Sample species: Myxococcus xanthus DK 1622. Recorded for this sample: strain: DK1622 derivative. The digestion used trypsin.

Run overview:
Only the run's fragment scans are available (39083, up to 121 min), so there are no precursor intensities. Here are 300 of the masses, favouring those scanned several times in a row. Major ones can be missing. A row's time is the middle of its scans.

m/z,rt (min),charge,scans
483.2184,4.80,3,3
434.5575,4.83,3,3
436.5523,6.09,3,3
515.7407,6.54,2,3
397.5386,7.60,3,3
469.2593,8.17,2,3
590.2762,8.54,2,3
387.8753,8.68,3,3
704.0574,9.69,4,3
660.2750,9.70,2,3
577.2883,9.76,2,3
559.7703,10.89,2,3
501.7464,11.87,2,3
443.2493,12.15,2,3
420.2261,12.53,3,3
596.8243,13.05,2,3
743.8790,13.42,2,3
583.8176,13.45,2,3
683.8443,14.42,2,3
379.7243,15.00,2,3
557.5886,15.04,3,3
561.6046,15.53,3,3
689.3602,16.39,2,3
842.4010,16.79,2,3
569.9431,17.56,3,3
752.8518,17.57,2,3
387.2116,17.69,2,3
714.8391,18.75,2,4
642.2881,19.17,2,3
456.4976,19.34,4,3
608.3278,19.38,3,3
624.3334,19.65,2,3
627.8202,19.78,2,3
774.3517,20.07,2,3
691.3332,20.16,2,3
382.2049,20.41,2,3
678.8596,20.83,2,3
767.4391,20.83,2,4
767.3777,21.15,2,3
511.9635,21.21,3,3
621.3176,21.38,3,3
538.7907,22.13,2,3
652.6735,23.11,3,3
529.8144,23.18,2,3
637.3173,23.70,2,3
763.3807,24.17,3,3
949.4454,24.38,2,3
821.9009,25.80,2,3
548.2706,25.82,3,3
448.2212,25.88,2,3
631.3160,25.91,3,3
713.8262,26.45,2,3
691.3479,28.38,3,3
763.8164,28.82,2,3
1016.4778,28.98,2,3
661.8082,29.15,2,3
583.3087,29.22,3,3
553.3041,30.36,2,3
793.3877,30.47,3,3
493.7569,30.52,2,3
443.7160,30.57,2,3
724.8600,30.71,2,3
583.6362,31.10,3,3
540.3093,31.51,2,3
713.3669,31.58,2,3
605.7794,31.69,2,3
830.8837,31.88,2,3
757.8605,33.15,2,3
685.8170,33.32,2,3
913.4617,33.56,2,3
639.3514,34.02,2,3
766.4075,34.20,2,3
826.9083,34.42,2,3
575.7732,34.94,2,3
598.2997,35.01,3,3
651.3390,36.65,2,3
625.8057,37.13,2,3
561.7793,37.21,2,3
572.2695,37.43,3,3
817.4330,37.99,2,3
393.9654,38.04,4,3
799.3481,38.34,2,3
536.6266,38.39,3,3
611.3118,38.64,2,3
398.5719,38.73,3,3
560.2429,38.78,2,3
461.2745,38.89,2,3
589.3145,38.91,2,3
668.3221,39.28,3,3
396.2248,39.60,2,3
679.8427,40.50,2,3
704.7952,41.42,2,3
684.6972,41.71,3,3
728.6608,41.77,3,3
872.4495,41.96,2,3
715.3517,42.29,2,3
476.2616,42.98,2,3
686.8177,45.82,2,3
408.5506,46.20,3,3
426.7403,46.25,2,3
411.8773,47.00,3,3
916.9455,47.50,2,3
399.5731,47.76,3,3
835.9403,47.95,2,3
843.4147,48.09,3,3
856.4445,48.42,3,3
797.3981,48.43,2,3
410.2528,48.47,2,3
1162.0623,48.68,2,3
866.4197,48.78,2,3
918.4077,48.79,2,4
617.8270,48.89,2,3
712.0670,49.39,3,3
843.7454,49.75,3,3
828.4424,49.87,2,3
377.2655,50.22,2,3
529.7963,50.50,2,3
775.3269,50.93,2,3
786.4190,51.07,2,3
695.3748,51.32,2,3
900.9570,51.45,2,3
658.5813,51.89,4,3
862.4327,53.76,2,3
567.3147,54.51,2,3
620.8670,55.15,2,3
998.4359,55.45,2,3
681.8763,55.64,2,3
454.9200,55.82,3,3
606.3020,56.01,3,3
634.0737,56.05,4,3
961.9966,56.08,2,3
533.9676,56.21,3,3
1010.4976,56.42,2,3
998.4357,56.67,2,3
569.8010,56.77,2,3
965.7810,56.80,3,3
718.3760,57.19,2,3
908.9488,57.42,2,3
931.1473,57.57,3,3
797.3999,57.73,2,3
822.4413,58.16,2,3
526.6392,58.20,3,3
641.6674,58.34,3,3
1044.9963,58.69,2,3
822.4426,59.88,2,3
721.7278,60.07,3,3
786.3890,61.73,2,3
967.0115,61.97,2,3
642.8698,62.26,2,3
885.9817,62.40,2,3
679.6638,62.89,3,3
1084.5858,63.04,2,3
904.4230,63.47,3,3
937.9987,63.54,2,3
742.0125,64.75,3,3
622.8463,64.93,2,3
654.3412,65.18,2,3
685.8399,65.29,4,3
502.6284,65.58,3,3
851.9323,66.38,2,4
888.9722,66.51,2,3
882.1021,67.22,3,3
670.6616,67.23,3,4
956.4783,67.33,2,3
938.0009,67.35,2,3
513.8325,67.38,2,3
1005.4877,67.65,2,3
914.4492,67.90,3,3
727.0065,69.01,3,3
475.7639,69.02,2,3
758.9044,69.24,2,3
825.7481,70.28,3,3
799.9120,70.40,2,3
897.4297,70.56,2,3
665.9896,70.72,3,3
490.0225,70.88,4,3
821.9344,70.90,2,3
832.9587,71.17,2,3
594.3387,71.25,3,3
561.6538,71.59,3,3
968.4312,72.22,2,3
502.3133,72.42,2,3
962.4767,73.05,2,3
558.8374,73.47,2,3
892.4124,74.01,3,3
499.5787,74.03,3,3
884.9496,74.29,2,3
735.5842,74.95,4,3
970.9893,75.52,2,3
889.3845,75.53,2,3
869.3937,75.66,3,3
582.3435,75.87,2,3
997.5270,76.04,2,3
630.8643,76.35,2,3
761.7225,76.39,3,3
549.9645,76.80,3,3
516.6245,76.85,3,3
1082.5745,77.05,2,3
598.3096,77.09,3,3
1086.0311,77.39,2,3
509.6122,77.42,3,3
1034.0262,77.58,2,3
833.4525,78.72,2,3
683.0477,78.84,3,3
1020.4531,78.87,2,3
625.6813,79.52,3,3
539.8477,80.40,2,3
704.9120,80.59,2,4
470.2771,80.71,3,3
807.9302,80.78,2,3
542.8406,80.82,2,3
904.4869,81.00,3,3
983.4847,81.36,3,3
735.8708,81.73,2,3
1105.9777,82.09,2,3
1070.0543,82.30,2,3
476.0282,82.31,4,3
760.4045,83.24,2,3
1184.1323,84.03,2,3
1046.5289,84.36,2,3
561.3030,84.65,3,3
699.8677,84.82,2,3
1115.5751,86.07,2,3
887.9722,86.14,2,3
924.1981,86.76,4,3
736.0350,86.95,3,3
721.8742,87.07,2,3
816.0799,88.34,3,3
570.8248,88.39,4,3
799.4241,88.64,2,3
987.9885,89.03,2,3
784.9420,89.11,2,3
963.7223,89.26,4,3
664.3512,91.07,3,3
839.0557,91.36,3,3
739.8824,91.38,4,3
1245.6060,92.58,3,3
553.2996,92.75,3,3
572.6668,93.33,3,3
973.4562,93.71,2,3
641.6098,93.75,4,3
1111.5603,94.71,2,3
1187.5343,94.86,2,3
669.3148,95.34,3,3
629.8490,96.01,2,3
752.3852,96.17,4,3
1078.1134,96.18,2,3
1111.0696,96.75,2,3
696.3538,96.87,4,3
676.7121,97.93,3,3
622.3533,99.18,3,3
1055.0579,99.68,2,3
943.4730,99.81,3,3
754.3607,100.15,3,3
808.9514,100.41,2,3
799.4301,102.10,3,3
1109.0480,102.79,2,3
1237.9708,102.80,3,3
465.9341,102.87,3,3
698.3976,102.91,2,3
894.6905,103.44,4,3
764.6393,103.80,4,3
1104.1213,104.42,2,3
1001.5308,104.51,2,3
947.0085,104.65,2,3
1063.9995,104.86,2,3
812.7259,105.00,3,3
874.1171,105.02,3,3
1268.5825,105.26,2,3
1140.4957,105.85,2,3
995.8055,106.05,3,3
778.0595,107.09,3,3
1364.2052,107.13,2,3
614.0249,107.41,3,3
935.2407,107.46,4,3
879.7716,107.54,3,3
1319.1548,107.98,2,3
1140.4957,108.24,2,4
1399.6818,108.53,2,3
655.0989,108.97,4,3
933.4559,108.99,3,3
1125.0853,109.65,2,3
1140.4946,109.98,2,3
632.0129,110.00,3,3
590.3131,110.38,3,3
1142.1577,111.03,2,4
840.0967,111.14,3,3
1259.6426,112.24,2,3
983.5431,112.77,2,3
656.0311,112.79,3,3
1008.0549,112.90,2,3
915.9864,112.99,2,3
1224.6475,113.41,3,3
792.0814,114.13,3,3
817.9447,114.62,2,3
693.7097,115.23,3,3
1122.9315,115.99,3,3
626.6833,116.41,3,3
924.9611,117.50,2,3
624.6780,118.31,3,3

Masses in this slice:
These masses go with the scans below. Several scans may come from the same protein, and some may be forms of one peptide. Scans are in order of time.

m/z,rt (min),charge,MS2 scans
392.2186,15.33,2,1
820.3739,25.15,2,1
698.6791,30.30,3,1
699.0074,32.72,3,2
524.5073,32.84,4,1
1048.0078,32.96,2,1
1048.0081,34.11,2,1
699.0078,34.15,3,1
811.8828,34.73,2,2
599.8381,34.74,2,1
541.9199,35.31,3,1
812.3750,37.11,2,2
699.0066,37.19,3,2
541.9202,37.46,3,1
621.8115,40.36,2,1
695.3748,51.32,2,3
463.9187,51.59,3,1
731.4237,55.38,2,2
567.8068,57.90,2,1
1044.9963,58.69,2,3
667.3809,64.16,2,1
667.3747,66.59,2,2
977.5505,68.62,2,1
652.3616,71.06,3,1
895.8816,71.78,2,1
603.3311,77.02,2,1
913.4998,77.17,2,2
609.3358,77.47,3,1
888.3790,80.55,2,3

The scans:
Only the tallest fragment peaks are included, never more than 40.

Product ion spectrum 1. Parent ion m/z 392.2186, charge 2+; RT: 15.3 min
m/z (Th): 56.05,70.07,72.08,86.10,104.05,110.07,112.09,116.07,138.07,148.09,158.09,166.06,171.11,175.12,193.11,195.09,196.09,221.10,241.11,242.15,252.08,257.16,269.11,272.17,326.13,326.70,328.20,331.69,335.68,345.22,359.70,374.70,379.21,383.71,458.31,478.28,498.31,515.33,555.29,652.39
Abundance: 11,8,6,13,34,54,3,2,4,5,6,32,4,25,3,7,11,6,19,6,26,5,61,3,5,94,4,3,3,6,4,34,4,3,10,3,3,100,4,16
Peptide candidates: {"MHGLAVR": 0.99}
Source protein: Glyceraldehyde-3-phosphate dehydrogenase (gapA, Q1D8J1)
Identified fragments: [(175.12, "y1+"), (345.22, "y3+"), (458.31, "y4+"), (515.33, "y5+"), (652.39, "y6+"), (326.70, "y6++"), (269.11, "b2+"), (326.13, "b3+"), (158.09, "y1-NH3+"), (257.16, "y2-NH3+"), (328.20, "y3-NH3+"), (498.31, "y5-NH3+"), (241.11, "a2+"), (383.71, "parent-NH3++"), (171.11, "int(GL)"), (195.09, "int(HG)"), (242.15, "int(GLA)"), (379.21, "int(HGLA)"), (72.08, "immonium V"), (86.10, "immonium L/I"), (104.05, "immonium M"), (110.07, "immonium H"), (112.09, "immonium R-NH3")]

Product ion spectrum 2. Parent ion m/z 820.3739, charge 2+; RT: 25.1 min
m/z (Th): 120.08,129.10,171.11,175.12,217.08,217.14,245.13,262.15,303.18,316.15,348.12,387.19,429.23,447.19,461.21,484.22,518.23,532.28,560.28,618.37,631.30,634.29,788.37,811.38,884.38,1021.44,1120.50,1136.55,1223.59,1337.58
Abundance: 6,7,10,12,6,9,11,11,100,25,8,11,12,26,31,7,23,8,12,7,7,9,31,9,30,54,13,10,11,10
Peptide candidates: {"GLM(+15.99)TTVHSYTN(+0.98)DQR": 0.90}
Source protein: Glyceraldehyde-3-phosphate dehydrogenase (gapA, Q1D8J1)
Identified fragments: [(175.12, "y1+"), (303.18, "y2+"), (634.29, "y5+"), (884.38, "y7+"), (1021.44, "y8+"), (1120.50, "y9+"), (171.11, "b2+"), (1337.58, "b12+"), (788.37, "parent-CH4SO++"), (217.08, "int(TN(+0.98))")]

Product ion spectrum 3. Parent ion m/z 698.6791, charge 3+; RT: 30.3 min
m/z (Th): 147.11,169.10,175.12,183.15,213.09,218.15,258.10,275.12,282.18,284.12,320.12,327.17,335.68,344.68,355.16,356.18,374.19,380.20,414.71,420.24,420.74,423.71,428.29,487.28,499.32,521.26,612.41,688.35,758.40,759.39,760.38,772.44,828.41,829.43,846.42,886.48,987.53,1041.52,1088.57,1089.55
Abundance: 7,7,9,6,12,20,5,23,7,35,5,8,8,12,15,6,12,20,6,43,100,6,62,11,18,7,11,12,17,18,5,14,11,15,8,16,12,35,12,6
Peptide candidates: {"HHVISNASC(+57.02)TTNC(+57.02)LAPIAK": 0.99}
Source protein: Glyceraldehyde-3-phosphate dehydrogenase (gapA, Q1D8J1)
Identified fragments: [(147.11, "y1+"), (218.15, "y2+"), (428.29, "y4+"), (499.32, "y5+"), (612.41, "y6+"), (772.44, "y7+"), (886.48, "y8+"), (987.53, "y9+"), (1088.57, "y10+"), (275.12, "b2+"), (374.19, "b3+"), (487.28, "b4+"), (688.35, "b6+"), (344.68, "b6++"), (759.39, "b7+"), (380.20, "b7++"), (846.42, "b8+"), (423.71, "b8++"), (356.18, "b3-H2O+"), (335.68, "b6-H2O++"), (828.41, "b8-H2O+"), (414.71, "b8-H2O++"), (282.18, "int(LAP)")]
Likely also present: APDAPDAPMVQQR, 2+, precursor 698.34. Ions: b2+ 169.10, y1+ 175.12, b3+ 284.12, b4+ 355.16, y6+ 758.40, y9+ 1041.52

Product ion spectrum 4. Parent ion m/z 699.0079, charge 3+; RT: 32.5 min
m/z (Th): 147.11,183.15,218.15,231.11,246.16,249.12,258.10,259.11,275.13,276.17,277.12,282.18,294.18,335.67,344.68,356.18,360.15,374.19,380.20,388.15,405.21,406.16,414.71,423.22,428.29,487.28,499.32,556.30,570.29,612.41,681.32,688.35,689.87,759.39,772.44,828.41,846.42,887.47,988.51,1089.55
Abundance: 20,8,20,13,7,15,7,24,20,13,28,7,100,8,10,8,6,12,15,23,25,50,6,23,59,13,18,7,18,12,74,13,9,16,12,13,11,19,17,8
Against scan 3, this peptide measures about 0.99 Da heavier. Recurring here: that scan's b7++, b8+, y1+, y2+, y4+, y5+, y6+ and y7+. Moved by the same mass: scan 3's y8+ to 887.47, y9+ to 988.51, y10+ to 1089.55.
Peptide candidates: {"HHVISNASC(+57.02)TTN(+0.98)C(+57.02)LAPIAK": 0.99}
Source protein: Glyceraldehyde-3-phosphate dehydrogenase (gapA, Q1D8J1)
Identified fragments: [(147.11, "y1+"), (218.15, "y2+"), (428.29, "y4+"), (499.32, "y5+"), (612.41, "y6+"), (772.44, "y7+"), (887.47, "y8+"), (988.51, "y9+"), (1089.55, "y10+"), (275.13, "b2+"), (374.19, "b3+"), (487.28, "b4+"), (688.35, "b6+"), (344.68, "b6++"), (759.39, "b7+"), (380.20, "b7++"), (846.42, "b8+"), (356.18, "b3-H2O+"), (556.30, "b5-H2O+"), (335.67, "b6-H2O++"), (828.41, "b8-H2O+"), (414.71, "b8-H2O++"), (282.18, "int(LAP)"), (360.15, "int(SNAS)")]

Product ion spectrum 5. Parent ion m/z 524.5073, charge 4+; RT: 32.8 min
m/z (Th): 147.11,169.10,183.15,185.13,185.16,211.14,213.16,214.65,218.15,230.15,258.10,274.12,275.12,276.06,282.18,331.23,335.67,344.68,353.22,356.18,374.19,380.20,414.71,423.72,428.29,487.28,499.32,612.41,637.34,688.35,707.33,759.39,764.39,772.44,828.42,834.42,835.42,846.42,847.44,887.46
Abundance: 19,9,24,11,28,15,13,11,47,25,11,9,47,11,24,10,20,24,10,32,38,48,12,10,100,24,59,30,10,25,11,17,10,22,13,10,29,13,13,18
The same neutral mass as scan 4, at another charge and at about the same time. Recurring here: that scan's b8+, y1+, y2+, y4+, y5+, y6+, y7+ and y8+.
Peptide candidates: {"HHVISNASC(+57.02)TTN(+0.98)C(+57.02)LAPIAK": 0.99}
Source protein: Glyceraldehyde-3-phosphate dehydrogenase (gapA, Q1D8J1)
Identified fragments: [(147.11, "y1+"), (218.15, "y2+"), (331.23, "y3+"), (428.29, "y4+"), (214.65, "y4++"), (499.32, "y5+"), (612.41, "y6+"), (772.44, "y7+"), (887.46, "y8+"), (275.12, "b2+"), (374.19, "b3+"), (487.28, "b4+"), (688.35, "b6+"), (344.68, "b6++"), (759.39, "b7+"), (380.20, "b7++"), (846.42, "b8+"), (423.72, "b8++"), (356.18, "b3-H2O+"), (335.67, "b6-H2O++"), (828.42, "b8-H2O+"), (414.71, "b8-H2O++"), (169.10, "int(AP)"), (183.15, "int(PI-CO)"), (185.13, "int(LA)"), (185.16, "int(VI-CO)"), (211.14, "int(PI)"), (213.16, "int(VI)"), (274.12, "int(C(+57.02)L)"), (276.06, "int(N(+0.98)C(+57.02))"), (282.18, "int(LAP)"), (353.22, "int(APIA)")]

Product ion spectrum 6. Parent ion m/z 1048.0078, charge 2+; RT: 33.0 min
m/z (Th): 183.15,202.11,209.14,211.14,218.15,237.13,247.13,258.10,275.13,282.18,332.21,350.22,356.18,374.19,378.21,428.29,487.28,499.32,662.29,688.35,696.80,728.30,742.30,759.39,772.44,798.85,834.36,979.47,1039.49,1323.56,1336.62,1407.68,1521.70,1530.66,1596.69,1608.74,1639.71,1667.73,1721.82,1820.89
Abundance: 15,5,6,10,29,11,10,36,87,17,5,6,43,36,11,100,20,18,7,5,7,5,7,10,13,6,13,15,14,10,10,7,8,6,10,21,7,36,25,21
The same neutral mass as scan 4, in a different charge state and at about the same time. Recurring here: scan 4's b3+, b4+, b6+, b7+, y2+, y4+, y5+ and y7+.
Peptide candidates: {"HHVISNASC(+57.02)TTN(+0.98)C(+57.02)LAPIAK": 0.95}
Source protein: Glyceraldehyde-3-phosphate dehydrogenase (gapA, Q1D8J1)
Identified fragments: [(218.15, "y2+"), (428.29, "y4+"), (499.32, "y5+"), (772.44, "y7+"), (1336.62, "y12+"), (1521.70, "y14+"), (1608.74, "y15+"), (1721.82, "y16+"), (1820.89, "y17+"), (979.47, "y18++"), (275.13, "b2+"), (374.19, "b3+"), (487.28, "b4+"), (688.35, "b6+"), (759.39, "b7+"), (1323.56, "b12+"), (662.29, "b12++"), (742.30, "b13++"), (1596.69, "b14+"), (798.85, "b14++"), (1667.73, "b15+"), (834.36, "b15++"), (356.18, "b3-H2O+"), (247.13, "a2+"), (1039.49, "parent-NH3++"), (183.15, "int(PI-CO)"), (209.14, "int(HV-CO)"), (211.14, "int(PI)"), (237.13, "int(HV)"), (282.18, "int(LAP)"), (350.22, "int(HVI)")]

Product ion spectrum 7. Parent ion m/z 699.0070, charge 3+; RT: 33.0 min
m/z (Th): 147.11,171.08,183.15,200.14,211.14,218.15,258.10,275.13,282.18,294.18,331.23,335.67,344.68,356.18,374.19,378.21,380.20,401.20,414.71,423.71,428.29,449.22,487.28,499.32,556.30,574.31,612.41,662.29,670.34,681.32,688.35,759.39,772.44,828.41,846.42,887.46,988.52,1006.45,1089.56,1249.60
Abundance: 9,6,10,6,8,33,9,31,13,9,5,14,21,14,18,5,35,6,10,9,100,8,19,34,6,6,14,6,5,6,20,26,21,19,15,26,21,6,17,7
Same neutral mass as scan 5, in a different charge state and at about the same time. The peaks in common include scan 5's y1+, y2+, y3+, y4+, y5+, y6+, y7+ and y8+.
Peptide candidates: {"HHVISNASC(+57.02)TTN(+0.98)C(+57.02)LAPIAK": 0.99}
Source protein: Glyceraldehyde-3-phosphate dehydrogenase (gapA, Q1D8J1)
Identified fragments: [(147.11, "y1+"), (218.15, "y2+"), (331.23, "y3+"), (428.29, "y4+"), (499.32, "y5+"), (612.41, "y6+"), (772.44, "y7+"), (887.46, "y8+"), (988.52, "y9+"), (1089.56, "y10+"), (1249.60, "y11+"), (275.13, "b2+"), (374.19, "b3+"), (487.28, "b4+"), (574.31, "b5+"), (688.35, "b6+"), (344.68, "b6++"), (759.39, "b7+"), (380.20, "b7++"), (846.42, "b8+"), (423.71, "b8++"), (1006.45, "b9+"), (662.29, "b12++"), (200.14, "y2-H2O+"), (378.21, "y7-NH3++"), (356.18, "b3-H2O+"), (556.30, "b5-H2O+"), (670.34, "b6-H2O+"), (335.67, "b6-H2O++"), (828.41, "b8-H2O+"), (414.71, "b8-H2O++"), (183.15, "int(PI-CO)"), (211.14, "int(PI)"), (282.18, "int(LAP)")]

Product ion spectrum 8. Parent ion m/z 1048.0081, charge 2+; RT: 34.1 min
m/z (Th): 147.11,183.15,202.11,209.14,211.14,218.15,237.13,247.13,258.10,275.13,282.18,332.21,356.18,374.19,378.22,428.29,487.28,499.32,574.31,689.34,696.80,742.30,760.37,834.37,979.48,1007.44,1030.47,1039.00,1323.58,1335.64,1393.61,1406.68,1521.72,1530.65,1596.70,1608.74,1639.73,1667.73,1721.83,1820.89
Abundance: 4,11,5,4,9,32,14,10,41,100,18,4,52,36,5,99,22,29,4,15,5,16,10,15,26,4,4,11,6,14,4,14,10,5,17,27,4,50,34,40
The same neutral mass as scan 4, in a different charge state, but 2 min later. A modification may sit on another residue here, which would move the fragments between the two sites. Recurring here: scan 4's b2+, b3+, b4+, y1+, y2+, y4+ and y5+.
Peptide candidates: {"HHVISN(+0.98)ASC(+57.02)TTNC(+57.02)LAPIAK": 0.99}
Source protein: Glyceraldehyde-3-phosphate dehydrogenase (gapA, Q1D8J1)
Identified fragments: [(147.11, "y1+"), (218.15, "y2+"), (428.29, "y4+"), (499.32, "y5+"), (1335.64, "y12+"), (1406.68, "y13+"), (1521.72, "y14+"), (1608.74, "y15+"), (1721.83, "y16+"), (1820.89, "y17+"), (979.48, "y18++"), (275.13, "b2+"), (374.19, "b3+"), (487.28, "b4+"), (574.31, "b5+"), (689.34, "b6+"), (760.37, "b7+"), (1007.44, "b9+"), (1323.58, "b12+"), (742.30, "b13++"), (1596.70, "b14+"), (1667.73, "b15+"), (834.37, "b15++"), (356.18, "b3-H2O+"), (247.13, "a2+"), (1639.73, "a15+"), (1039.00, "parent-H2O++"), (183.15, "int(PI-CO)"), (209.14, "int(HV-CO)"), (211.14, "int(PI)"), (237.13, "int(HV)"), (282.18, "int(LAP)")]

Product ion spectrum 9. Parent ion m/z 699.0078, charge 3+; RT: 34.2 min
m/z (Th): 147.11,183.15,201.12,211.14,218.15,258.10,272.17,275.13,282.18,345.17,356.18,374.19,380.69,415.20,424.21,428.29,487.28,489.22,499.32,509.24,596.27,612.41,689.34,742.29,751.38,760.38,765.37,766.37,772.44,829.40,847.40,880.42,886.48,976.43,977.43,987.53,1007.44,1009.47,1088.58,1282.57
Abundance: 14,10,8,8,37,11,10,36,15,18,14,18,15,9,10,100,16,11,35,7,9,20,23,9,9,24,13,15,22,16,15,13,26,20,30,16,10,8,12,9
The same neutral mass as scan 8, at another charge and at about the same time. Shared peaks include scan 8's b4+, b6+, b7+, b9+, y1+, y2+, y4+ and y5+.
Peptide candidates: {"HHVISN(+0.98)ASC(+57.02)TTNC(+57.02)LAPIAK": 0.95}
Source protein: Glyceraldehyde-3-phosphate dehydrogenase (gapA, Q1D8J1)
Identified fragments: [(147.11, "y1+"), (218.15, "y2+"), (428.29, "y4+"), (499.32, "y5+"), (612.41, "y6+"), (772.44, "y7+"), (886.48, "y8+"), (987.53, "y9+"), (1088.58, "y10+"), (275.13, "b2+"), (374.19, "b3+"), (487.28, "b4+"), (689.34, "b6+"), (345.17, "b6++"), (760.38, "b7+"), (380.69, "b7++"), (847.40, "b8+"), (424.21, "b8++"), (1007.44, "b9+"), (201.12, "y2-NH3+"), (356.18, "b3-H2O+"), (829.40, "b8-H2O+"), (415.20, "b8-H2O++"), (596.27, "b11-H2O++"), (183.15, "int(PI-CO)"), (211.14, "int(PI)"), (282.18, "int(LAP)")]

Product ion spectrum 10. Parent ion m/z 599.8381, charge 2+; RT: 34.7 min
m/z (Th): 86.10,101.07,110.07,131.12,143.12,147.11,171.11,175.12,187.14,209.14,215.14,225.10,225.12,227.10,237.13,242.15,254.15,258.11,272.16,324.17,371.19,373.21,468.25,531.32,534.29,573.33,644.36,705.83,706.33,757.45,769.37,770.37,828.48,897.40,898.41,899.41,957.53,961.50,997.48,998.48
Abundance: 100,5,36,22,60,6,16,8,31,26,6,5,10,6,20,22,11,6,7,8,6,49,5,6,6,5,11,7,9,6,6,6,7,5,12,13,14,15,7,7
Peptide candidates: {"IQEALATVPEK": 0.99}
Source protein: RNA polymerase sigma-E factor (rpoE, Q1CXJ7)
Identified fragments: [(147.11, "y1+"), (373.21, "y3+"), (573.33, "y5+"), (644.36, "y6+"), (757.45, "y7+"), (828.48, "y8+"), (957.53, "y9+"), (242.15, "b2+"), (371.19, "b3+"), (534.29, "y10-H2O++"), (225.12, "b2-NH3+"), (254.15, "int(ATV-H2O)"), (272.16, "int(ATV)"), (86.10, "immonium L/I"), (101.07, "immonium Q")]

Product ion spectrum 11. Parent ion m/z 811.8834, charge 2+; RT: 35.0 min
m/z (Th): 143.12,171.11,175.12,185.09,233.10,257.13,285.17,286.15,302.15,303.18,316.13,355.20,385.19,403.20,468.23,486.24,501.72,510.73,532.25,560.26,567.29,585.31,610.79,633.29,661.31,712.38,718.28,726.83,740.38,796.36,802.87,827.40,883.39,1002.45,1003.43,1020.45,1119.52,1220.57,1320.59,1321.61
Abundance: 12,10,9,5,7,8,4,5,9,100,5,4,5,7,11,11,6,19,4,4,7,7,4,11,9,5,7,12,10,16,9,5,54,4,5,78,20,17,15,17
Relative to scan 2, this peptide measures about 16.98 Da lighter. Recurring here: scan 2's b2+, y1+ and y2+. Shifted by that mass: that scan's b12+ to 1320.59.
Peptide candidates: {"GLMTTVHSYTNDQR": 0.99}
Source protein: Glyceraldehyde-3-phosphate dehydrogenase (gapA, Q1D8J1)
Identified fragments: [(175.12, "y1+"), (303.18, "y2+"), (532.25, "y4+"), (633.29, "y5+"), (796.36, "y6+"), (883.39, "y7+"), (1020.45, "y8+"), (510.73, "y8++"), (1119.52, "y9+"), (560.26, "y9++"), (1220.57, "y10+"), (610.79, "y10++"), (1321.61, "y11+"), (661.31, "y11++"), (726.83, "y12++"), (171.11, "b2+"), (302.15, "b3+"), (403.20, "b4+"), (740.38, "b7+"), (827.40, "b8+"), (1320.59, "b12+"), (285.17, "y2-H2O+"), (286.15, "y2-NH3+"), (1002.45, "y8-H2O+"), (1003.43, "y8-NH3+"), (501.72, "y8-H2O++"), (385.19, "b4-H2O+"), (486.24, "b5-H2O+"), (585.31, "b6-H2O+"), (143.12, "a2+"), (712.38, "a7+"), (802.87, "parent-H2O++"), (233.10, "int(MT)")]

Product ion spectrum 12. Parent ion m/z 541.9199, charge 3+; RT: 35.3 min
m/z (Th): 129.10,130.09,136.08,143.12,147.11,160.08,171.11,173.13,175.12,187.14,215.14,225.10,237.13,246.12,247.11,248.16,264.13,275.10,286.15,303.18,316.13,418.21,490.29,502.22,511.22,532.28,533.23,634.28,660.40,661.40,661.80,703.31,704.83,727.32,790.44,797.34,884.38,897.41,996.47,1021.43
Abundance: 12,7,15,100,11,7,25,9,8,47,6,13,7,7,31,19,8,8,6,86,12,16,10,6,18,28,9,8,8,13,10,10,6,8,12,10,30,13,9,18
Compared with scan 11, the neutral mass is about 0.99 Da heavier. Recurring here: scan 11's b2+, y1+ and y2+. Moved by the same mass: scan 11's y4+ to 533.23, y5+ to 634.28, y6+ to 797.34, y7+ to 884.38, y8+ to 1021.43.
Peptide candidates: {"GLMTTVHSYTN(+0.98)DQR": 0.99}
Source protein: Glyceraldehyde-3-phosphate dehydrogenase (gapA, Q1D8J1)
Identified fragments: [(175.12, "y1+"), (303.18, "y2+"), (418.21, "y3+"), (533.23, "y4+"), (634.28, "y5+"), (797.34, "y6+"), (884.38, "y7+"), (1021.43, "y8+"), (511.22, "y8++"), (661.80, "y11++"), (727.32, "y12++"), (171.11, "b2+"), (286.15, "y2-NH3+"), (502.22, "y8-H2O++"), (143.12, "a2+"), (225.10, "int(HS)"), (237.13, "int(VH)"), (136.08, "immonium Y")]

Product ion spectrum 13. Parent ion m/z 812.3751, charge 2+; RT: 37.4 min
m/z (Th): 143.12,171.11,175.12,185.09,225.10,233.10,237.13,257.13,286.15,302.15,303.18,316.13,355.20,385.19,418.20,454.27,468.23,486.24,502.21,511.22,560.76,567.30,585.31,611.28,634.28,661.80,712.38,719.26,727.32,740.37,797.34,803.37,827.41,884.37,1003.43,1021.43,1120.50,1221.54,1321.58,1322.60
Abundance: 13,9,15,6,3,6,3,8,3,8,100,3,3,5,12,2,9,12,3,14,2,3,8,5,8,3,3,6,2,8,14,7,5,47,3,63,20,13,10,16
Same neutral mass as scan 12, in a different charge state, but 2 min later. Recurring here: that scan's y3+, y5+, y6+, y7+, y8+, y8++, y11++ and y12++.
Peptide candidates: {"GLMTTVHSYTN(+0.98)DQR": 0.98}
Source protein: Glyceraldehyde-3-phosphate dehydrogenase (gapA, Q1D8J1)
Identified fragments: [(175.12, "y1+"), (303.18, "y2+"), (418.20, "y3+"), (634.28, "y5+"), (797.34, "y6+"), (884.37, "y7+"), (1021.43, "y8+"), (511.22, "y8++"), (1120.50, "y9+"), (560.76, "y9++"), (1221.54, "y10+"), (611.28, "y10++"), (1322.60, "y11+"), (661.80, "y11++"), (727.32, "y12++"), (171.11, "b2+"), (302.15, "b3+"), (740.37, "b7+"), (827.41, "b8+"), (1321.58, "b12+"), (286.15, "y2-NH3+"), (1003.43, "y8-H2O+"), (502.21, "y8-H2O++"), (385.19, "b4-H2O+"), (486.24, "b5-H2O+"), (585.31, "b6-H2O+"), (143.12, "a2+"), (712.38, "a7+"), (803.37, "parent-H2O++"), (225.10, "int(HS)"), (233.10, "int(MT)"), (237.13, "int(VH)")]

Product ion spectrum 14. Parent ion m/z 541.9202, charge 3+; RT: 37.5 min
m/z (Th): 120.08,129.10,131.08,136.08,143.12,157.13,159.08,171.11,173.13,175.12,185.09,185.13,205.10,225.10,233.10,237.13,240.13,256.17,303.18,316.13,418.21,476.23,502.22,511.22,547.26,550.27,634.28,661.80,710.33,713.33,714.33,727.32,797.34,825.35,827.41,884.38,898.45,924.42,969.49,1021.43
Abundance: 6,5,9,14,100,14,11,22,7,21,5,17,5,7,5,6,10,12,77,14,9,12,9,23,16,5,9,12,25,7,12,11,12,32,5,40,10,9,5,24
The same precursor as scan 12, but 2 min later. The peaks in common include scan 12's y3+, y5+, y6+, y7+, y8+, y8++, y11++ and y12++.
Peptide candidates: {"GLMTTVHSYTN(+0.98)DQR": 0.98}
Source protein: Glyceraldehyde-3-phosphate dehydrogenase (gapA, Q1D8J1)
Identified fragments: [(175.12, "y1+"), (303.18, "y2+"), (418.21, "y3+"), (634.28, "y5+"), (797.34, "y6+"), (884.38, "y7+"), (1021.43, "y8+"), (511.22, "y8++"), (661.80, "y11++"), (727.32, "y12++"), (171.11, "b2+"), (827.41, "b8+"), (502.22, "y8-H2O++"), (143.12, "a2+"), (205.10, "int(MT-CO)"), (225.10, "int(HS)"), (233.10, "int(MT)"), (237.13, "int(VH)"), (136.08, "immonium Y")]

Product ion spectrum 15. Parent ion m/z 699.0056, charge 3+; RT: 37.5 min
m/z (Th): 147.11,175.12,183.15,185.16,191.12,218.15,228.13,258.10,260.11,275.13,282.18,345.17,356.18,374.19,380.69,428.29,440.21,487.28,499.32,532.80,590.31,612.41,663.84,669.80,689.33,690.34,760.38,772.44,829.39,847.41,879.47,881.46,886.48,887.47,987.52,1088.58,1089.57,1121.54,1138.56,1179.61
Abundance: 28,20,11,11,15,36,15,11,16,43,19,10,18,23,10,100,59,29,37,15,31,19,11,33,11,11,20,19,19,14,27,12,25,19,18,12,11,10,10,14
Same precursor as scan 7, but 5 min later. A modification may sit on another residue here, which would move the fragments between the two sites. Recurring here: that scan's b3+, b4+, y1+, y2+, y4+, y5+, y6+ and y7+.
Peptide candidates: {"HHVISN(+0.98)ASC(+57.02)TTNC(+57.02)LAPIAK": 0.95}
Source protein: Glyceraldehyde-3-phosphate dehydrogenase (gapA, Q1D8J1)
Identified fragments: [(147.11, "y1+"), (218.15, "y2+"), (428.29, "y4+"), (499.32, "y5+"), (612.41, "y6+"), (772.44, "y7+"), (886.48, "y8+"), (987.52, "y9+"), (1088.58, "y10+"), (275.13, "b2+"), (374.19, "b3+"), (487.28, "b4+"), (689.33, "b6+"), (760.38, "b7+"), (380.69, "b7++"), (847.41, "b8+"), (356.18, "b3-H2O+"), (829.39, "b8-H2O+"), (282.18, "int(LAP)")]

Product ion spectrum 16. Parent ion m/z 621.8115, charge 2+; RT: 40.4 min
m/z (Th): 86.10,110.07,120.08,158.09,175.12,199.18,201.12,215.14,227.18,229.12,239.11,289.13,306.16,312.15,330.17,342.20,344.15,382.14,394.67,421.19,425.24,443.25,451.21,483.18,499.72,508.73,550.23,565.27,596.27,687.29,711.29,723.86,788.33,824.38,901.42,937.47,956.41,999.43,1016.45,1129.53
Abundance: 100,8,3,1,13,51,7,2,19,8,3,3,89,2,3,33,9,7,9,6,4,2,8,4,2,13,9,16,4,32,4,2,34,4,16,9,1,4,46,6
Peptide candidates: {"ILDLTHEDMR": 0.99}
Source protein: Glyceraldehyde-3-phosphate dehydrogenase (gapA, Q1D8J1)
Identified fragments: [(175.12, "y1+"), (306.16, "y2+"), (421.19, "y3+"), (550.23, "y4+"), (687.29, "y5+"), (344.15, "y5++"), (788.33, "y6+"), (394.67, "y6++"), (901.42, "y7+"), (451.21, "y7++"), (1016.45, "y8+"), (508.73, "y8++"), (1129.53, "y9+"), (565.27, "y9++"), (227.18, "b2+"), (342.20, "b3+"), (937.47, "b8+"), (158.09, "y1-NH3+"), (289.13, "y2-NH3+"), (999.43, "y8-NH3+"), (499.72, "y8-H2O++"), (199.18, "a2+"), (201.12, "int(LD-CO)"), (215.14, "int(LT)"), (229.12, "int(LD)"), (239.11, "int(TH)"), (312.15, "int(DLT-H2O)"), (330.17, "int(DLT)"), (382.14, "int(HED)"), (443.25, "int(LDLT)"), (483.18, "int(THED)"), (86.10, "immonium L/I"), (110.07, "immonium H")]

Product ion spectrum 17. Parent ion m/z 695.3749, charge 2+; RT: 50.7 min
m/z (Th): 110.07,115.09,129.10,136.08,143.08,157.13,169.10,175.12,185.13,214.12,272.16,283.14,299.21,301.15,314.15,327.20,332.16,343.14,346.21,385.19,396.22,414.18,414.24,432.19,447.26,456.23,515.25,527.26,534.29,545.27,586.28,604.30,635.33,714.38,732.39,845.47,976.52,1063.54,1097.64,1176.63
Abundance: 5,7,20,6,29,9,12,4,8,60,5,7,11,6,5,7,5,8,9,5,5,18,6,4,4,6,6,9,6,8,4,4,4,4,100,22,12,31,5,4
Peptide candidates: {"AAALSMIPTSTGAAK": 0.99}
Source protein: Glyceraldehyde-3-phosphate dehydrogenase (gapA, Q1D8J1)
Identified fragments: [(346.21, "y4+"), (447.26, "y5+"), (534.29, "y6+"), (635.33, "y7+"), (732.39, "y8+"), (845.47, "y9+"), (976.52, "y10+"), (1063.54, "y11+"), (1176.63, "y12+"), (143.08, "b2+"), (214.12, "b3+"), (327.20, "b4+"), (414.24, "b5+"), (545.27, "b6+"), (129.10, "y1-H2O+"), (272.16, "y3-NH3+"), (714.38, "y8-H2O+"), (396.22, "b5-H2O+"), (527.26, "b6-H2O+"), (115.09, "a2+"), (299.21, "a4+"), (157.13, "int(AL-CO)"), (185.13, "int(AL)"), (301.15, "int(TGAA)"), (314.15, "int(LSM-H2O)"), (332.16, "int(LSM)"), (515.25, "int(PTSTGA)")]

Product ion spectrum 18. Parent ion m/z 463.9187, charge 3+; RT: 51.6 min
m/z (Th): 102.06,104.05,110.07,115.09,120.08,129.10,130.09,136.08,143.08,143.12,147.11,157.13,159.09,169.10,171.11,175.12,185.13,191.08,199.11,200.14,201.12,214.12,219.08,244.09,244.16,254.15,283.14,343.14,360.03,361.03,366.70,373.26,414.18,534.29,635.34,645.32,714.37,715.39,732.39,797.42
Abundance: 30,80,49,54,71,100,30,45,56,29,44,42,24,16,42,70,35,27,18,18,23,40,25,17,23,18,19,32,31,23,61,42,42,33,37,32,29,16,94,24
The same neutral mass as scan 17, in a different charge state. The peaks in common include that scan's b2+, b3+, y6+, y7+ and y8+.
Peptide candidates: {"AAALSMIPTSTGAAK": 0.90}
Source protein: Glyceraldehyde-3-phosphate dehydrogenase (gapA, Q1D8J1)
Identified fragments: [(147.11, "y1+"), (534.29, "y6+"), (635.34, "y7+"), (732.39, "y8+"), (366.70, "y8++"), (143.08, "b2+"), (214.12, "b3+"), (129.10, "y1-H2O+"), (130.09, "y1-NH3+"), (200.14, "y2-H2O+"), (201.12, "y2-NH3+"), (714.37, "y8-H2O+"), (115.09, "a2+"), (104.05, "immonium M")]

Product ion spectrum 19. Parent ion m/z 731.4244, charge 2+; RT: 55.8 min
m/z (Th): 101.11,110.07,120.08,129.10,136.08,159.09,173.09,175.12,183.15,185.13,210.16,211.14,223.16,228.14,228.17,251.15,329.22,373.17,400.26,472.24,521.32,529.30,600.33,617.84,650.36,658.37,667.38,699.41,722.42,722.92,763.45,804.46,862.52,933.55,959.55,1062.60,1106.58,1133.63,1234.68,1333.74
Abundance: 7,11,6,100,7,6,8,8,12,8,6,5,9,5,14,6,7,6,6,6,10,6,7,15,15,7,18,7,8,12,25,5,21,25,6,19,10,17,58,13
Peptide candidates: {"KVTAEAVIEAFRK": 0.99}
Source protein: Glyceraldehyde-3-phosphate dehydrogenase (gapA, Q1D8J1)
Identified fragments: [(521.32, "y4+"), (650.36, "y5+"), (763.45, "y6+"), (862.52, "y7+"), (933.55, "y8+"), (1062.60, "y9+"), (1133.63, "y10+"), (1234.68, "y11+"), (617.84, "y11++"), (1333.74, "y12+"), (667.38, "y12++"), (228.17, "b2+"), (329.22, "b3+"), (400.26, "b4+"), (529.30, "b5+"), (600.33, "b6+"), (699.41, "b7+"), (658.37, "b12++"), (129.10, "y1-H2O+"), (210.16, "b2-H2O+"), (211.14, "b2-NH3+"), (101.11, "a1+"), (722.42, "parent-H2O++"), (722.92, "parent-NH3++"), (173.09, "int(TA)"), (373.17, "int(TAEA)"), (120.08, "immonium F")]

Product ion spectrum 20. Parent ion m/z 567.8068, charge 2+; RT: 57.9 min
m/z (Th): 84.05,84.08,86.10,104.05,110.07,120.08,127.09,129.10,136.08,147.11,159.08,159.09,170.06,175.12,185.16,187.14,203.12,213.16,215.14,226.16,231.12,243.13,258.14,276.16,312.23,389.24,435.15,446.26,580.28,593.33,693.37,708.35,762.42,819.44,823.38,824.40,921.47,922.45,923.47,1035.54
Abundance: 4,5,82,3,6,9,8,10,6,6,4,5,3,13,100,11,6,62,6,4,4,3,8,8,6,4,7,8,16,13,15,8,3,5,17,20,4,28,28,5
Peptide candidates: {"VLVDN(+0.98)FGIEK": 0.99}
Source protein: Glyceraldehyde-3-phosphate dehydrogenase (gapA, Q1D8J1)
Identified fragments: [(147.11, "y1+"), (276.16, "y2+"), (389.24, "y3+"), (446.26, "y4+"), (593.33, "y5+"), (708.35, "y6+"), (823.38, "y7+"), (922.45, "y8+"), (1035.54, "y9+"), (213.16, "b2+"), (312.23, "b3+"), (129.10, "y1-H2O+"), (258.14, "y2-H2O+"), (185.16, "a2+"), (215.14, "int(IE-CO)"), (243.13, "int(IE)"), (435.15, "int(DN(+0.98)FG)"), (84.05, "immonium E-H2O"), (84.08, "immonium K-NH3"), (86.10, "immonium L/I"), (120.08, "immonium F")]

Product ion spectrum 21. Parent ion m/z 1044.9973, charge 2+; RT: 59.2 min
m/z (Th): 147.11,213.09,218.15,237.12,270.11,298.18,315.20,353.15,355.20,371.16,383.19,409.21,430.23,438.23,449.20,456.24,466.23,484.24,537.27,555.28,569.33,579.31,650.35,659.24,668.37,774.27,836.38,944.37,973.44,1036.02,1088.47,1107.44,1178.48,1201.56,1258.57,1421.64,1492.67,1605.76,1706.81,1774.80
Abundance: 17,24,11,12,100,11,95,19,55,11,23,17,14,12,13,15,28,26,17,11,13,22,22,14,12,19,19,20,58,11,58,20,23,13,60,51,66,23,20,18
Peptide candidates: {"GPDITIAYGIN(+0.98)HNEYDPAK": 0.99}
Source protein: Glyceraldehyde-3-phosphate dehydrogenase (gapA, Q1D8J1)
Identified fragments: [(147.11, "y1+"), (218.15, "y2+"), (315.20, "y3+"), (430.23, "y4+"), (836.38, "y7+"), (973.44, "y8+"), (1088.47, "y9+"), (1201.56, "y10+"), (1258.57, "y11+"), (1421.64, "y12+"), (1492.67, "y13+"), (1605.76, "y14+"), (1706.81, "y15+"), (270.11, "b3+"), (383.19, "b4+"), (484.24, "b5+"), (668.37, "b7+"), (1774.80, "b16+"), (298.18, "y3-NH3+"), (466.23, "b5-H2O+"), (579.31, "b6-H2O+"), (650.35, "b7-H2O+"), (355.20, "a4+"), (456.24, "a5+"), (213.09, "int(PD)"), (449.20, "int(YGIN(+0.98))")]

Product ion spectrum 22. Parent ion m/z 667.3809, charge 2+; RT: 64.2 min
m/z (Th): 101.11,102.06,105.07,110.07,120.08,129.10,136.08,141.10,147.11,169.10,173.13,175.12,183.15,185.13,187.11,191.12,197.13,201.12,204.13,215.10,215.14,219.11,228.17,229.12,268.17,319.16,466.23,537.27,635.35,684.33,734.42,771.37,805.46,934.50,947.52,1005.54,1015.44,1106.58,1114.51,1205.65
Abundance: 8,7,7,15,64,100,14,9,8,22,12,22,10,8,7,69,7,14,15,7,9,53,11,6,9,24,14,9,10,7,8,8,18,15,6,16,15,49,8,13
Compared with scan 19, this peptide measures about 128.09 Da lighter. The peaks in common include that scan's b2+. Moved by the same mass: that scan's y6+ to 635.35 (y5+ here), y7+ to 734.42 (y6+ here), y8+ to 805.46 (y7+ here), y9+ to 934.50 (y8+ here), y10+ to 1005.54 (y9+ here).
Peptide candidates: {"KVTAEAVIEAFR": 0.99}
Source protein: Glyceraldehyde-3-phosphate dehydrogenase (gapA, Q1D8J1)
Identified fragments: [(175.12, "y1+"), (635.35, "y5+"), (734.42, "y6+"), (805.46, "y7+"), (934.50, "y8+"), (1005.54, "y9+"), (1106.58, "y10+"), (1205.65, "y11+"), (228.17, "b2+"), (101.11, "a1+"), (102.06, "immonium E"), (120.08, "immonium F")]

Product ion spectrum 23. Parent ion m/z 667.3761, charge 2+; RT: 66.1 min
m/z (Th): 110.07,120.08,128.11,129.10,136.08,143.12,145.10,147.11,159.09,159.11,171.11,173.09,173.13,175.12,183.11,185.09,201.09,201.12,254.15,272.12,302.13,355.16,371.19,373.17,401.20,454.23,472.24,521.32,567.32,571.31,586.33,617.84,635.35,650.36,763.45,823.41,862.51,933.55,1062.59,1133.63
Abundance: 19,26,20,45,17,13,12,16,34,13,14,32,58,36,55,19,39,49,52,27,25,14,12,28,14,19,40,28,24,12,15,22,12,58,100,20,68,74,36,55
Relative to scan 19, the neutral mass is about 128.10 Da lighter. The peaks in common include scan 19's y4+, y5+, y6+, y7+, y8+, y9+, y10+ and y11++. Moved by the same mass: scan 19's b3+ to 201.12 (b2+ here), b5+ to 401.20 (b4+ here), b6+ to 472.24 (b5+ here), b7+ to 571.31 (b6+ here).
Peptide candidates: {"VTAEAVIEAFRK": 0.99}
Source protein: Glyceraldehyde-3-phosphate dehydrogenase (gapA, Q1D8J1)
Identified fragments: [(147.11, "y1+"), (521.32, "y4+"), (650.36, "y5+"), (763.45, "y6+"), (862.51, "y7+"), (933.55, "y8+"), (1062.59, "y9+"), (1133.63, "y10+"), (567.32, "y10++"), (617.84, "y11++"), (201.12, "b2+"), (401.20, "b4+"), (472.24, "b5+"), (571.31, "b6+"), (129.10, "y1-H2O+"), (183.11, "b2-H2O+"), (254.15, "b3-H2O+"), (454.23, "b5-H2O+"), (173.13, "a2+"), (143.12, "int(AV-CO)"), (145.10, "int(TA-CO)"), (171.11, "int(AV)"), (173.09, "int(TA)"), (201.09, "int(AE)"), (272.12, "int(AEA)"), (302.13, "int(TAE)"), (371.19, "int(AEAV)"), (120.08, "immonium F")]

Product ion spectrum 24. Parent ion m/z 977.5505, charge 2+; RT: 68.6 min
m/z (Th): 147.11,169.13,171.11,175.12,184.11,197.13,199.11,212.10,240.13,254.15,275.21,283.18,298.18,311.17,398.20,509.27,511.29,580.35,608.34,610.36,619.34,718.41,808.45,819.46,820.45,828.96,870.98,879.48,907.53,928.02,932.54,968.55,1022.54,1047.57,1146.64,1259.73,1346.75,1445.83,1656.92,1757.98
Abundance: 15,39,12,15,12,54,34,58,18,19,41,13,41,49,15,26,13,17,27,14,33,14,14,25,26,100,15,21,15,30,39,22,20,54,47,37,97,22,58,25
Peptide candidates: {"VPTPNVSLVDLTVNTEKK": 0.99}
Source protein: Glyceraldehyde-3-phosphate dehydrogenase (gapA, Q1D8J1)
Identified fragments: [(147.11, "y1+"), (275.21, "y2+"), (619.34, "y5+"), (718.41, "y6+"), (819.46, "y7+"), (932.54, "y8+"), (1047.57, "y9+"), (1146.64, "y10+"), (1259.73, "y11+"), (1346.75, "y12+"), (1445.83, "y13+"), (1656.92, "y15+"), (828.96, "y15++"), (1757.98, "y16+"), (879.48, "y16++"), (928.02, "y17++"), (197.13, "b2+"), (298.18, "b3+"), (509.27, "b5+"), (608.34, "b6+"), (808.45, "b8+"), (907.53, "b9+"), (1022.54, "b10+"), (820.45, "y15-NH3++"), (870.98, "y16-NH3++"), (169.13, "a2+"), (580.35, "a6+"), (968.55, "parent-H2O++"), (171.11, "int(PT-CO)"), (184.11, "int(PN-CO)"), (199.11, "int(PT)"), (212.10, "int(PN)"), (311.17, "int(PNV)"), (398.20, "int(PNVS)"), (511.29, "int(PNVSL)"), (610.36, "int(PNVSLV)")]

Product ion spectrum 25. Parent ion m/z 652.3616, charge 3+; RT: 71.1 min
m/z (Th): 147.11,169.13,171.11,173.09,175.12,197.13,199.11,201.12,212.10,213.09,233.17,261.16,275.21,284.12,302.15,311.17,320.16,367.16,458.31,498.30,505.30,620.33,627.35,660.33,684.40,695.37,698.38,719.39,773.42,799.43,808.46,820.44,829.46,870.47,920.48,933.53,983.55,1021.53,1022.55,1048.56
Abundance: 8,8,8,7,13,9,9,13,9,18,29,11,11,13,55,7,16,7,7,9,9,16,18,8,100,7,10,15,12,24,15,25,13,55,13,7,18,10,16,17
Relative to scan 24, the neutral mass is about 0.98 Da heavier. The peaks in common include that scan's b2+, b8+, b10+, y1+ and y2+. Moved by the same mass: scan 24's y5+ to 620.33, y6+ to 719.39, y7+ to 820.44, y8+ to 933.53, y9+ to 1048.56.
Peptide candidates: {"VPTPNVSLVDLTVN(+0.98)TEKK": 0.98}
Source protein: Glyceraldehyde-3-phosphate dehydrogenase (gapA, Q1D8J1)
Identified fragments: [(147.11, "y1+"), (275.21, "y2+"), (505.30, "y4+"), (620.33, "y5+"), (719.39, "y6+"), (820.44, "y7+"), (933.53, "y8+"), (1048.56, "y9+"), (829.46, "y15++"), (197.13, "b2+"), (695.37, "b7+"), (808.46, "b8+"), (1022.55, "b10+"), (302.15, "y5-NH3++"), (169.13, "a2+"), (311.17, "int(PNV)")]

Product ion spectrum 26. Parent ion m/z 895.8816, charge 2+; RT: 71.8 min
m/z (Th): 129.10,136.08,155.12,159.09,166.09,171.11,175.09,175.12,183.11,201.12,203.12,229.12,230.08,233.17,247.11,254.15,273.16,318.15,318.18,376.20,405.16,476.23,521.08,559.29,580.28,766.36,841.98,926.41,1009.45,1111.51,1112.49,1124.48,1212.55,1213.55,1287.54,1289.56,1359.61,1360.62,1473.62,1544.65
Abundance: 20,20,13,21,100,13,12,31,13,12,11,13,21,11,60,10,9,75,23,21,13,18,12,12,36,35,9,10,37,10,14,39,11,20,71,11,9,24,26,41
Peptide candidates: {"VM(+15.99)AWYDNEWGFSNR": 0.99}
Source protein: Glyceraldehyde-3-phosphate dehydrogenase (gapA, Q1D8J1)
Identified fragments: [(175.12, "y1+"), (376.20, "y3+"), (580.28, "y5+"), (766.36, "y6+"), (1009.45, "y8+"), (1124.48, "y9+"), (1287.54, "y10+"), (1473.62, "y11+"), (1544.65, "y12+"), (247.11, "b2+"), (318.15, "b3+"), (183.11, "b2-CH4SO+"), (254.15, "b3-CH4SO+"), (405.16, "int(M(+15.99)AW)"), (136.08, "immonium Y"), (159.09, "immonium W")]
Likely also present: VAFIFTGQGSQYAGMGR, 2+, precursor 895.44. Ions: b2+ 171.11, b3+ 318.18, y9+ 926.41, y12+ 1212.55, y13+ 1359.61

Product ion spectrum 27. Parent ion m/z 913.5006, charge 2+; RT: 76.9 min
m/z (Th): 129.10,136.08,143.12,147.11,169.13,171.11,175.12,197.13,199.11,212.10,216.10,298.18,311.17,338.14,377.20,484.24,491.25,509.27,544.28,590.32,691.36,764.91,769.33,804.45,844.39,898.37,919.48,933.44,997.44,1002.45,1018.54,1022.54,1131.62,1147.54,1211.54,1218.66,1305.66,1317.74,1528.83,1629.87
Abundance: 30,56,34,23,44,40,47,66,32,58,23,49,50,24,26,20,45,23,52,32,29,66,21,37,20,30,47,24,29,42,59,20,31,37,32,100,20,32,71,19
Compared with scan 24, this peptide measures about 128.10 Da lighter. The peaks in common include that scan's b2+, b3+, b5+, b10+ and y1+. Shifted by that mass: that scan's y5+ to 491.25 (y4+ here), y6+ to 590.32 (y5+ here), y7+ to 691.36 (y6+ here), y8+ to 804.45 (y7+ here), y9+ to 919.48 (y8+ here).
Peptide candidates: {"VPTPNVSLVDLTVNTEK": 0.99}
Source protein: Glyceraldehyde-3-phosphate dehydrogenase (gapA, Q1D8J1)
Identified fragments: [(147.11, "y1+"), (377.20, "y3+"), (491.25, "y4+"), (590.32, "y5+"), (691.36, "y6+"), (804.45, "y7+"), (919.48, "y8+"), (1018.54, "y9+"), (1131.62, "y10+"), (1218.66, "y11+"), (1317.74, "y12+"), (1528.83, "y14+"), (764.91, "y14++"), (1629.87, "y15+"), (197.13, "b2+"), (298.18, "b3+"), (509.27, "b5+"), (1022.54, "b10+"), (129.10, "y1-H2O+"), (169.13, "a2+"), (171.11, "int(PT-CO)"), (199.11, "int(PT)"), (212.10, "int(PN)"), (216.10, "int(NT)"), (311.17, "int(PNV)")]

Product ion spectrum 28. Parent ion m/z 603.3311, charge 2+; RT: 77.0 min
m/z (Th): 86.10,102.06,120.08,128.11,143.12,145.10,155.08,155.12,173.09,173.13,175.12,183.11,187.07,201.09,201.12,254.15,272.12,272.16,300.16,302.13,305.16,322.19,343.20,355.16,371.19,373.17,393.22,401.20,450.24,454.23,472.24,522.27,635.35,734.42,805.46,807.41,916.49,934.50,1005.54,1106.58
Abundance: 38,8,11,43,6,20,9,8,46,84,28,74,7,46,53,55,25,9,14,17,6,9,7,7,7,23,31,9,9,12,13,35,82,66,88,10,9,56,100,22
Against scan 23, the neutral mass is about 128.09 Da lighter. Shared peaks include scan 23's b2+, b4+ and b5+. Moved by the same mass: that scan's y4+ to 393.22 (y3+ here), y5+ to 522.27 (y4+ here), y6+ to 635.35 (y5+ here), y7+ to 734.42 (y6+ here), y8+ to 805.46 (y7+ here).
Peptide candidates: {"VTAEAVIEAFR": 0.99}
Source protein: Glyceraldehyde-3-phosphate dehydrogenase (gapA, Q1D8J1)
Identified fragments: [(175.12, "y1+"), (322.19, "y2+"), (393.22, "y3+"), (522.27, "y4+"), (635.35, "y5+"), (734.42, "y6+"), (805.46, "y7+"), (934.50, "y8+"), (1005.54, "y9+"), (1106.58, "y10+"), (201.12, "b2+"), (272.16, "b3+"), (401.20, "b4+"), (472.24, "b5+"), (305.16, "y2-NH3+"), (916.49, "y8-H2O+"), (183.11, "b2-H2O+"), (254.15, "b3-H2O+"), (454.23, "b5-H2O+"), (173.13, "a2+"), (145.10, "int(TA-CO)"), (155.08, "int(TA-H2O)"), (173.09, "int(TA)"), (201.09, "int(AE)"), (272.12, "int(AEA)"), (300.16, "int(EAV)"), (302.13, "int(TAE)"), (371.19, "int(AEAV)"), (373.17, "int(TAEA)"), (86.10, "immonium L/I"), (102.06, "immonium E"), (120.08, "immonium F")]

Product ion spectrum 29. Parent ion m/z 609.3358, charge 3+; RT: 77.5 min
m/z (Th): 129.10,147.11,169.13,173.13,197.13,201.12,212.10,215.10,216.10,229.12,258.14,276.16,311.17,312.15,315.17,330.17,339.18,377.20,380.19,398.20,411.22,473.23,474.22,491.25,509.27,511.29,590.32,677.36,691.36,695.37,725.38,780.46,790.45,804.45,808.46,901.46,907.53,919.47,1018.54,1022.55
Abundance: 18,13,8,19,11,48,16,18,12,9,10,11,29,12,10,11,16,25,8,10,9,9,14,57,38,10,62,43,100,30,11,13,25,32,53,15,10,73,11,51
The same neutral mass as scan 27, at another charge. Shared peaks include scan 27's y1+, y3+, y4+, y5+, y6+, y7+, y8+ and y9+.
Peptide candidates: {"VPTPNVSLVDLTVNTEK": 0.98}
Source protein: Glyceraldehyde-3-phosphate dehydrogenase (gapA, Q1D8J1)
Identified fragments: [(147.11, "y1+"), (276.16, "y2+"), (377.20, "y3+"), (491.25, "y4+"), (590.32, "y5+"), (691.36, "y6+"), (804.45, "y7+"), (919.47, "y8+"), (1018.54, "y9+"), (197.13, "b2+"), (509.27, "b5+"), (695.37, "b7+"), (808.46, "b8+"), (907.53, "b9+"), (1022.55, "b10+"), (129.10, "y1-H2O+"), (258.14, "y2-H2O+"), (473.23, "y4-H2O+"), (474.22, "y4-NH3+"), (901.46, "y8-H2O+"), (677.36, "b7-H2O+"), (790.45, "b8-H2O+"), (169.13, "a2+"), (780.46, "a8+"), (173.13, "int(SL-CO)"), (201.12, "int(SL)"), (212.10, "int(PN)"), (215.10, "int(VD)"), (216.10, "int(NT)"), (229.12, "int(DL)"), (311.17, "int(PNV)"), (315.17, "int(TVN)"), (330.17, "int(DLT)"), (398.20, "int(PNVS)"), (511.29, "int(PNVSL)")]

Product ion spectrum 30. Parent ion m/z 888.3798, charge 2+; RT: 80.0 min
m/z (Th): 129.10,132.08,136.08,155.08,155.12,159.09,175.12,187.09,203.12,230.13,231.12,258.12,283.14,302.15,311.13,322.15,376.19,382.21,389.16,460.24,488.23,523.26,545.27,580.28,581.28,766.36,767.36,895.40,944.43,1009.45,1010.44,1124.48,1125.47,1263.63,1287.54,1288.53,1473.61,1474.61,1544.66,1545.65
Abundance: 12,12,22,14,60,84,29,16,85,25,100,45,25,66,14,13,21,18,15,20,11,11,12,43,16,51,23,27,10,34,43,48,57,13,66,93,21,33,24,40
Relative to scan 26, the neutral mass is about 15.00 Da lighter. Recurring here: that scan's y1+, y3+, y5+ and y6+.
Peptide candidates: {"VMAWYDN(+0.98)EWGFSNR": 0.95}
Source protein: Glyceraldehyde-3-phosphate dehydrogenase (gapA, Q1D8J1)
Identified fragments: [(175.12, "y1+"), (376.19, "y3+"), (523.26, "y4+"), (580.28, "y5+"), (766.36, "y6+"), (895.40, "y7+"), (1010.44, "y8+"), (1125.47, "y9+"), (1288.53, "y10+"), (1474.61, "y11+"), (1545.65, "y12+"), (231.12, "b2+"), (302.15, "b3+"), (488.23, "b4+"), (203.12, "a2+"), (460.24, "a4+"), (230.13, "int(AW-CO)"), (258.12, "int(AW)"), (389.16, "int(MAW)"), (136.08, "immonium Y"), (159.09, "immonium W")]

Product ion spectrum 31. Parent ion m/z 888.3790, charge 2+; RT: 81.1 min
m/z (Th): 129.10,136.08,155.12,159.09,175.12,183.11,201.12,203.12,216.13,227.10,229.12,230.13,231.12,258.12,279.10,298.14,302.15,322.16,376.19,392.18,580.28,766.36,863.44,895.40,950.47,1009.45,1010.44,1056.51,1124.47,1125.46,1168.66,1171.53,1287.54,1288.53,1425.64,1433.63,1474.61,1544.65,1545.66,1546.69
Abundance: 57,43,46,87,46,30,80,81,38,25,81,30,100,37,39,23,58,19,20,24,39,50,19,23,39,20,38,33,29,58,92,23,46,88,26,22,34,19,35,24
Same precursor as scan 30. Recurring here: scan 30's y5+, y6+, y7+, y8+, y9+, y10+, y11+ and y12+.
Peptide candidates: {"VMAWYDN(+0.98)EWGFSNR": 0.95}
Source protein: Glyceraldehyde-3-phosphate dehydrogenase (gapA, Q1D8J1)
Identified fragments: [(175.12, "y1+"), (376.19, "y3+"), (580.28, "y5+"), (766.36, "y6+"), (895.40, "y7+"), (1010.44, "y8+"), (1125.46, "y9+"), (1288.53, "y10+"), (1474.61, "y11+"), (1545.66, "y12+"), (231.12, "b2+"), (302.15, "b3+"), (203.12, "a2+"), (230.13, "int(AW-CO)"), (258.12, "int(AW)"), (279.10, "int(YD)"), (136.08, "immonium Y"), (159.09, "immonium W")]

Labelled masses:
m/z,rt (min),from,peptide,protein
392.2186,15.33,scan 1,MHGLAVR,gapA
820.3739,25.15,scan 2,GLM(+15.99)TTVHSYTN(+0.98)DQR,gapA
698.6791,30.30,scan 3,HHVISNASC(+57.02)TTNC(+57.02)LAPIAK,gapA
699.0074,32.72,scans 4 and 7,HHVISNASC(+57.02)TTN(+0.98)C(+57.02)LAPIAK,gapA
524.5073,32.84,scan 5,HHVISNASC(+57.02)TTN(+0.98)C(+57.02)LAPIAK,gapA
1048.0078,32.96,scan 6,HHVISNASC(+57.02)TTN(+0.98)C(+57.02)LAPIAK,gapA
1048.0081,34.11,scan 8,HHVISN(+0.98)ASC(+57.02)TTNC(+57.02)LAPIAK,gapA
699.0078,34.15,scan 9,HHVISN(+0.98)ASC(+57.02)TTNC(+57.02)LAPIAK,gapA
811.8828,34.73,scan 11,GLMTTVHSYTNDQR,gapA
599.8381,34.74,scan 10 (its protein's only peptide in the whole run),IQEALATVPEK,rpoE (rests on one peptide)
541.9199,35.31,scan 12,GLMTTVHSYTN(+0.98)DQR,gapA
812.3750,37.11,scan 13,GLMTTVHSYTN(+0.98)DQR,gapA
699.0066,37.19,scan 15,HHVISN(+0.98)ASC(+57.02)TTNC(+57.02)LAPIAK,gapA
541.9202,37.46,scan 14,GLMTTVHSYTN(+0.98)DQR,gapA
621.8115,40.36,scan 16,ILDLTHEDMR,gapA
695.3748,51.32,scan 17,AAALSMIPTSTGAAK,gapA
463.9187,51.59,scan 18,AAALSMIPTSTGAAK,gapA
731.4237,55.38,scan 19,KVTAEAVIEAFRK,gapA
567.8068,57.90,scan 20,VLVDN(+0.98)FGIEK,gapA
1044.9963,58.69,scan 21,GPDITIAYGIN(+0.98)HNEYDPAK,gapA
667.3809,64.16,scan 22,KVTAEAVIEAFR,gapA
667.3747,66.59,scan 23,VTAEAVIEAFRK,gapA
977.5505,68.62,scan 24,VPTPNVSLVDLTVNTEKK,gapA
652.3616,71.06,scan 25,VPTPNVSLVDLTVN(+0.98)TEKK,gapA
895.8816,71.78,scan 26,VM(+15.99)AWYDNEWGFSNR,gapA
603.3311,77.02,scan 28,VTAEAVIEAFR,gapA
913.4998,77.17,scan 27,VPTPNVSLVDLTVNTEK,gapA
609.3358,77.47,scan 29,VPTPNVSLVDLTVNTEK,gapA
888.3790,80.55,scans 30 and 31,VMAWYDN(+0.98)EWGFSNR,gapA

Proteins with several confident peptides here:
- Scans 1, 2, 3, 4, 5, 6, 7, 8, 9, 11, 12, 13, 14, 15, 16, 17, 18, 19, 20, 21, 22, 23, 24, 25, 26, 27, 28, 29, 30 and 31: 14 peptides of Glyceraldehyde-3-phosphate dehydrogenase (gapA, Q1D8J1). These scans cover residues 126-197, 201-215, 228-264 and 310-323 of its 336 residues.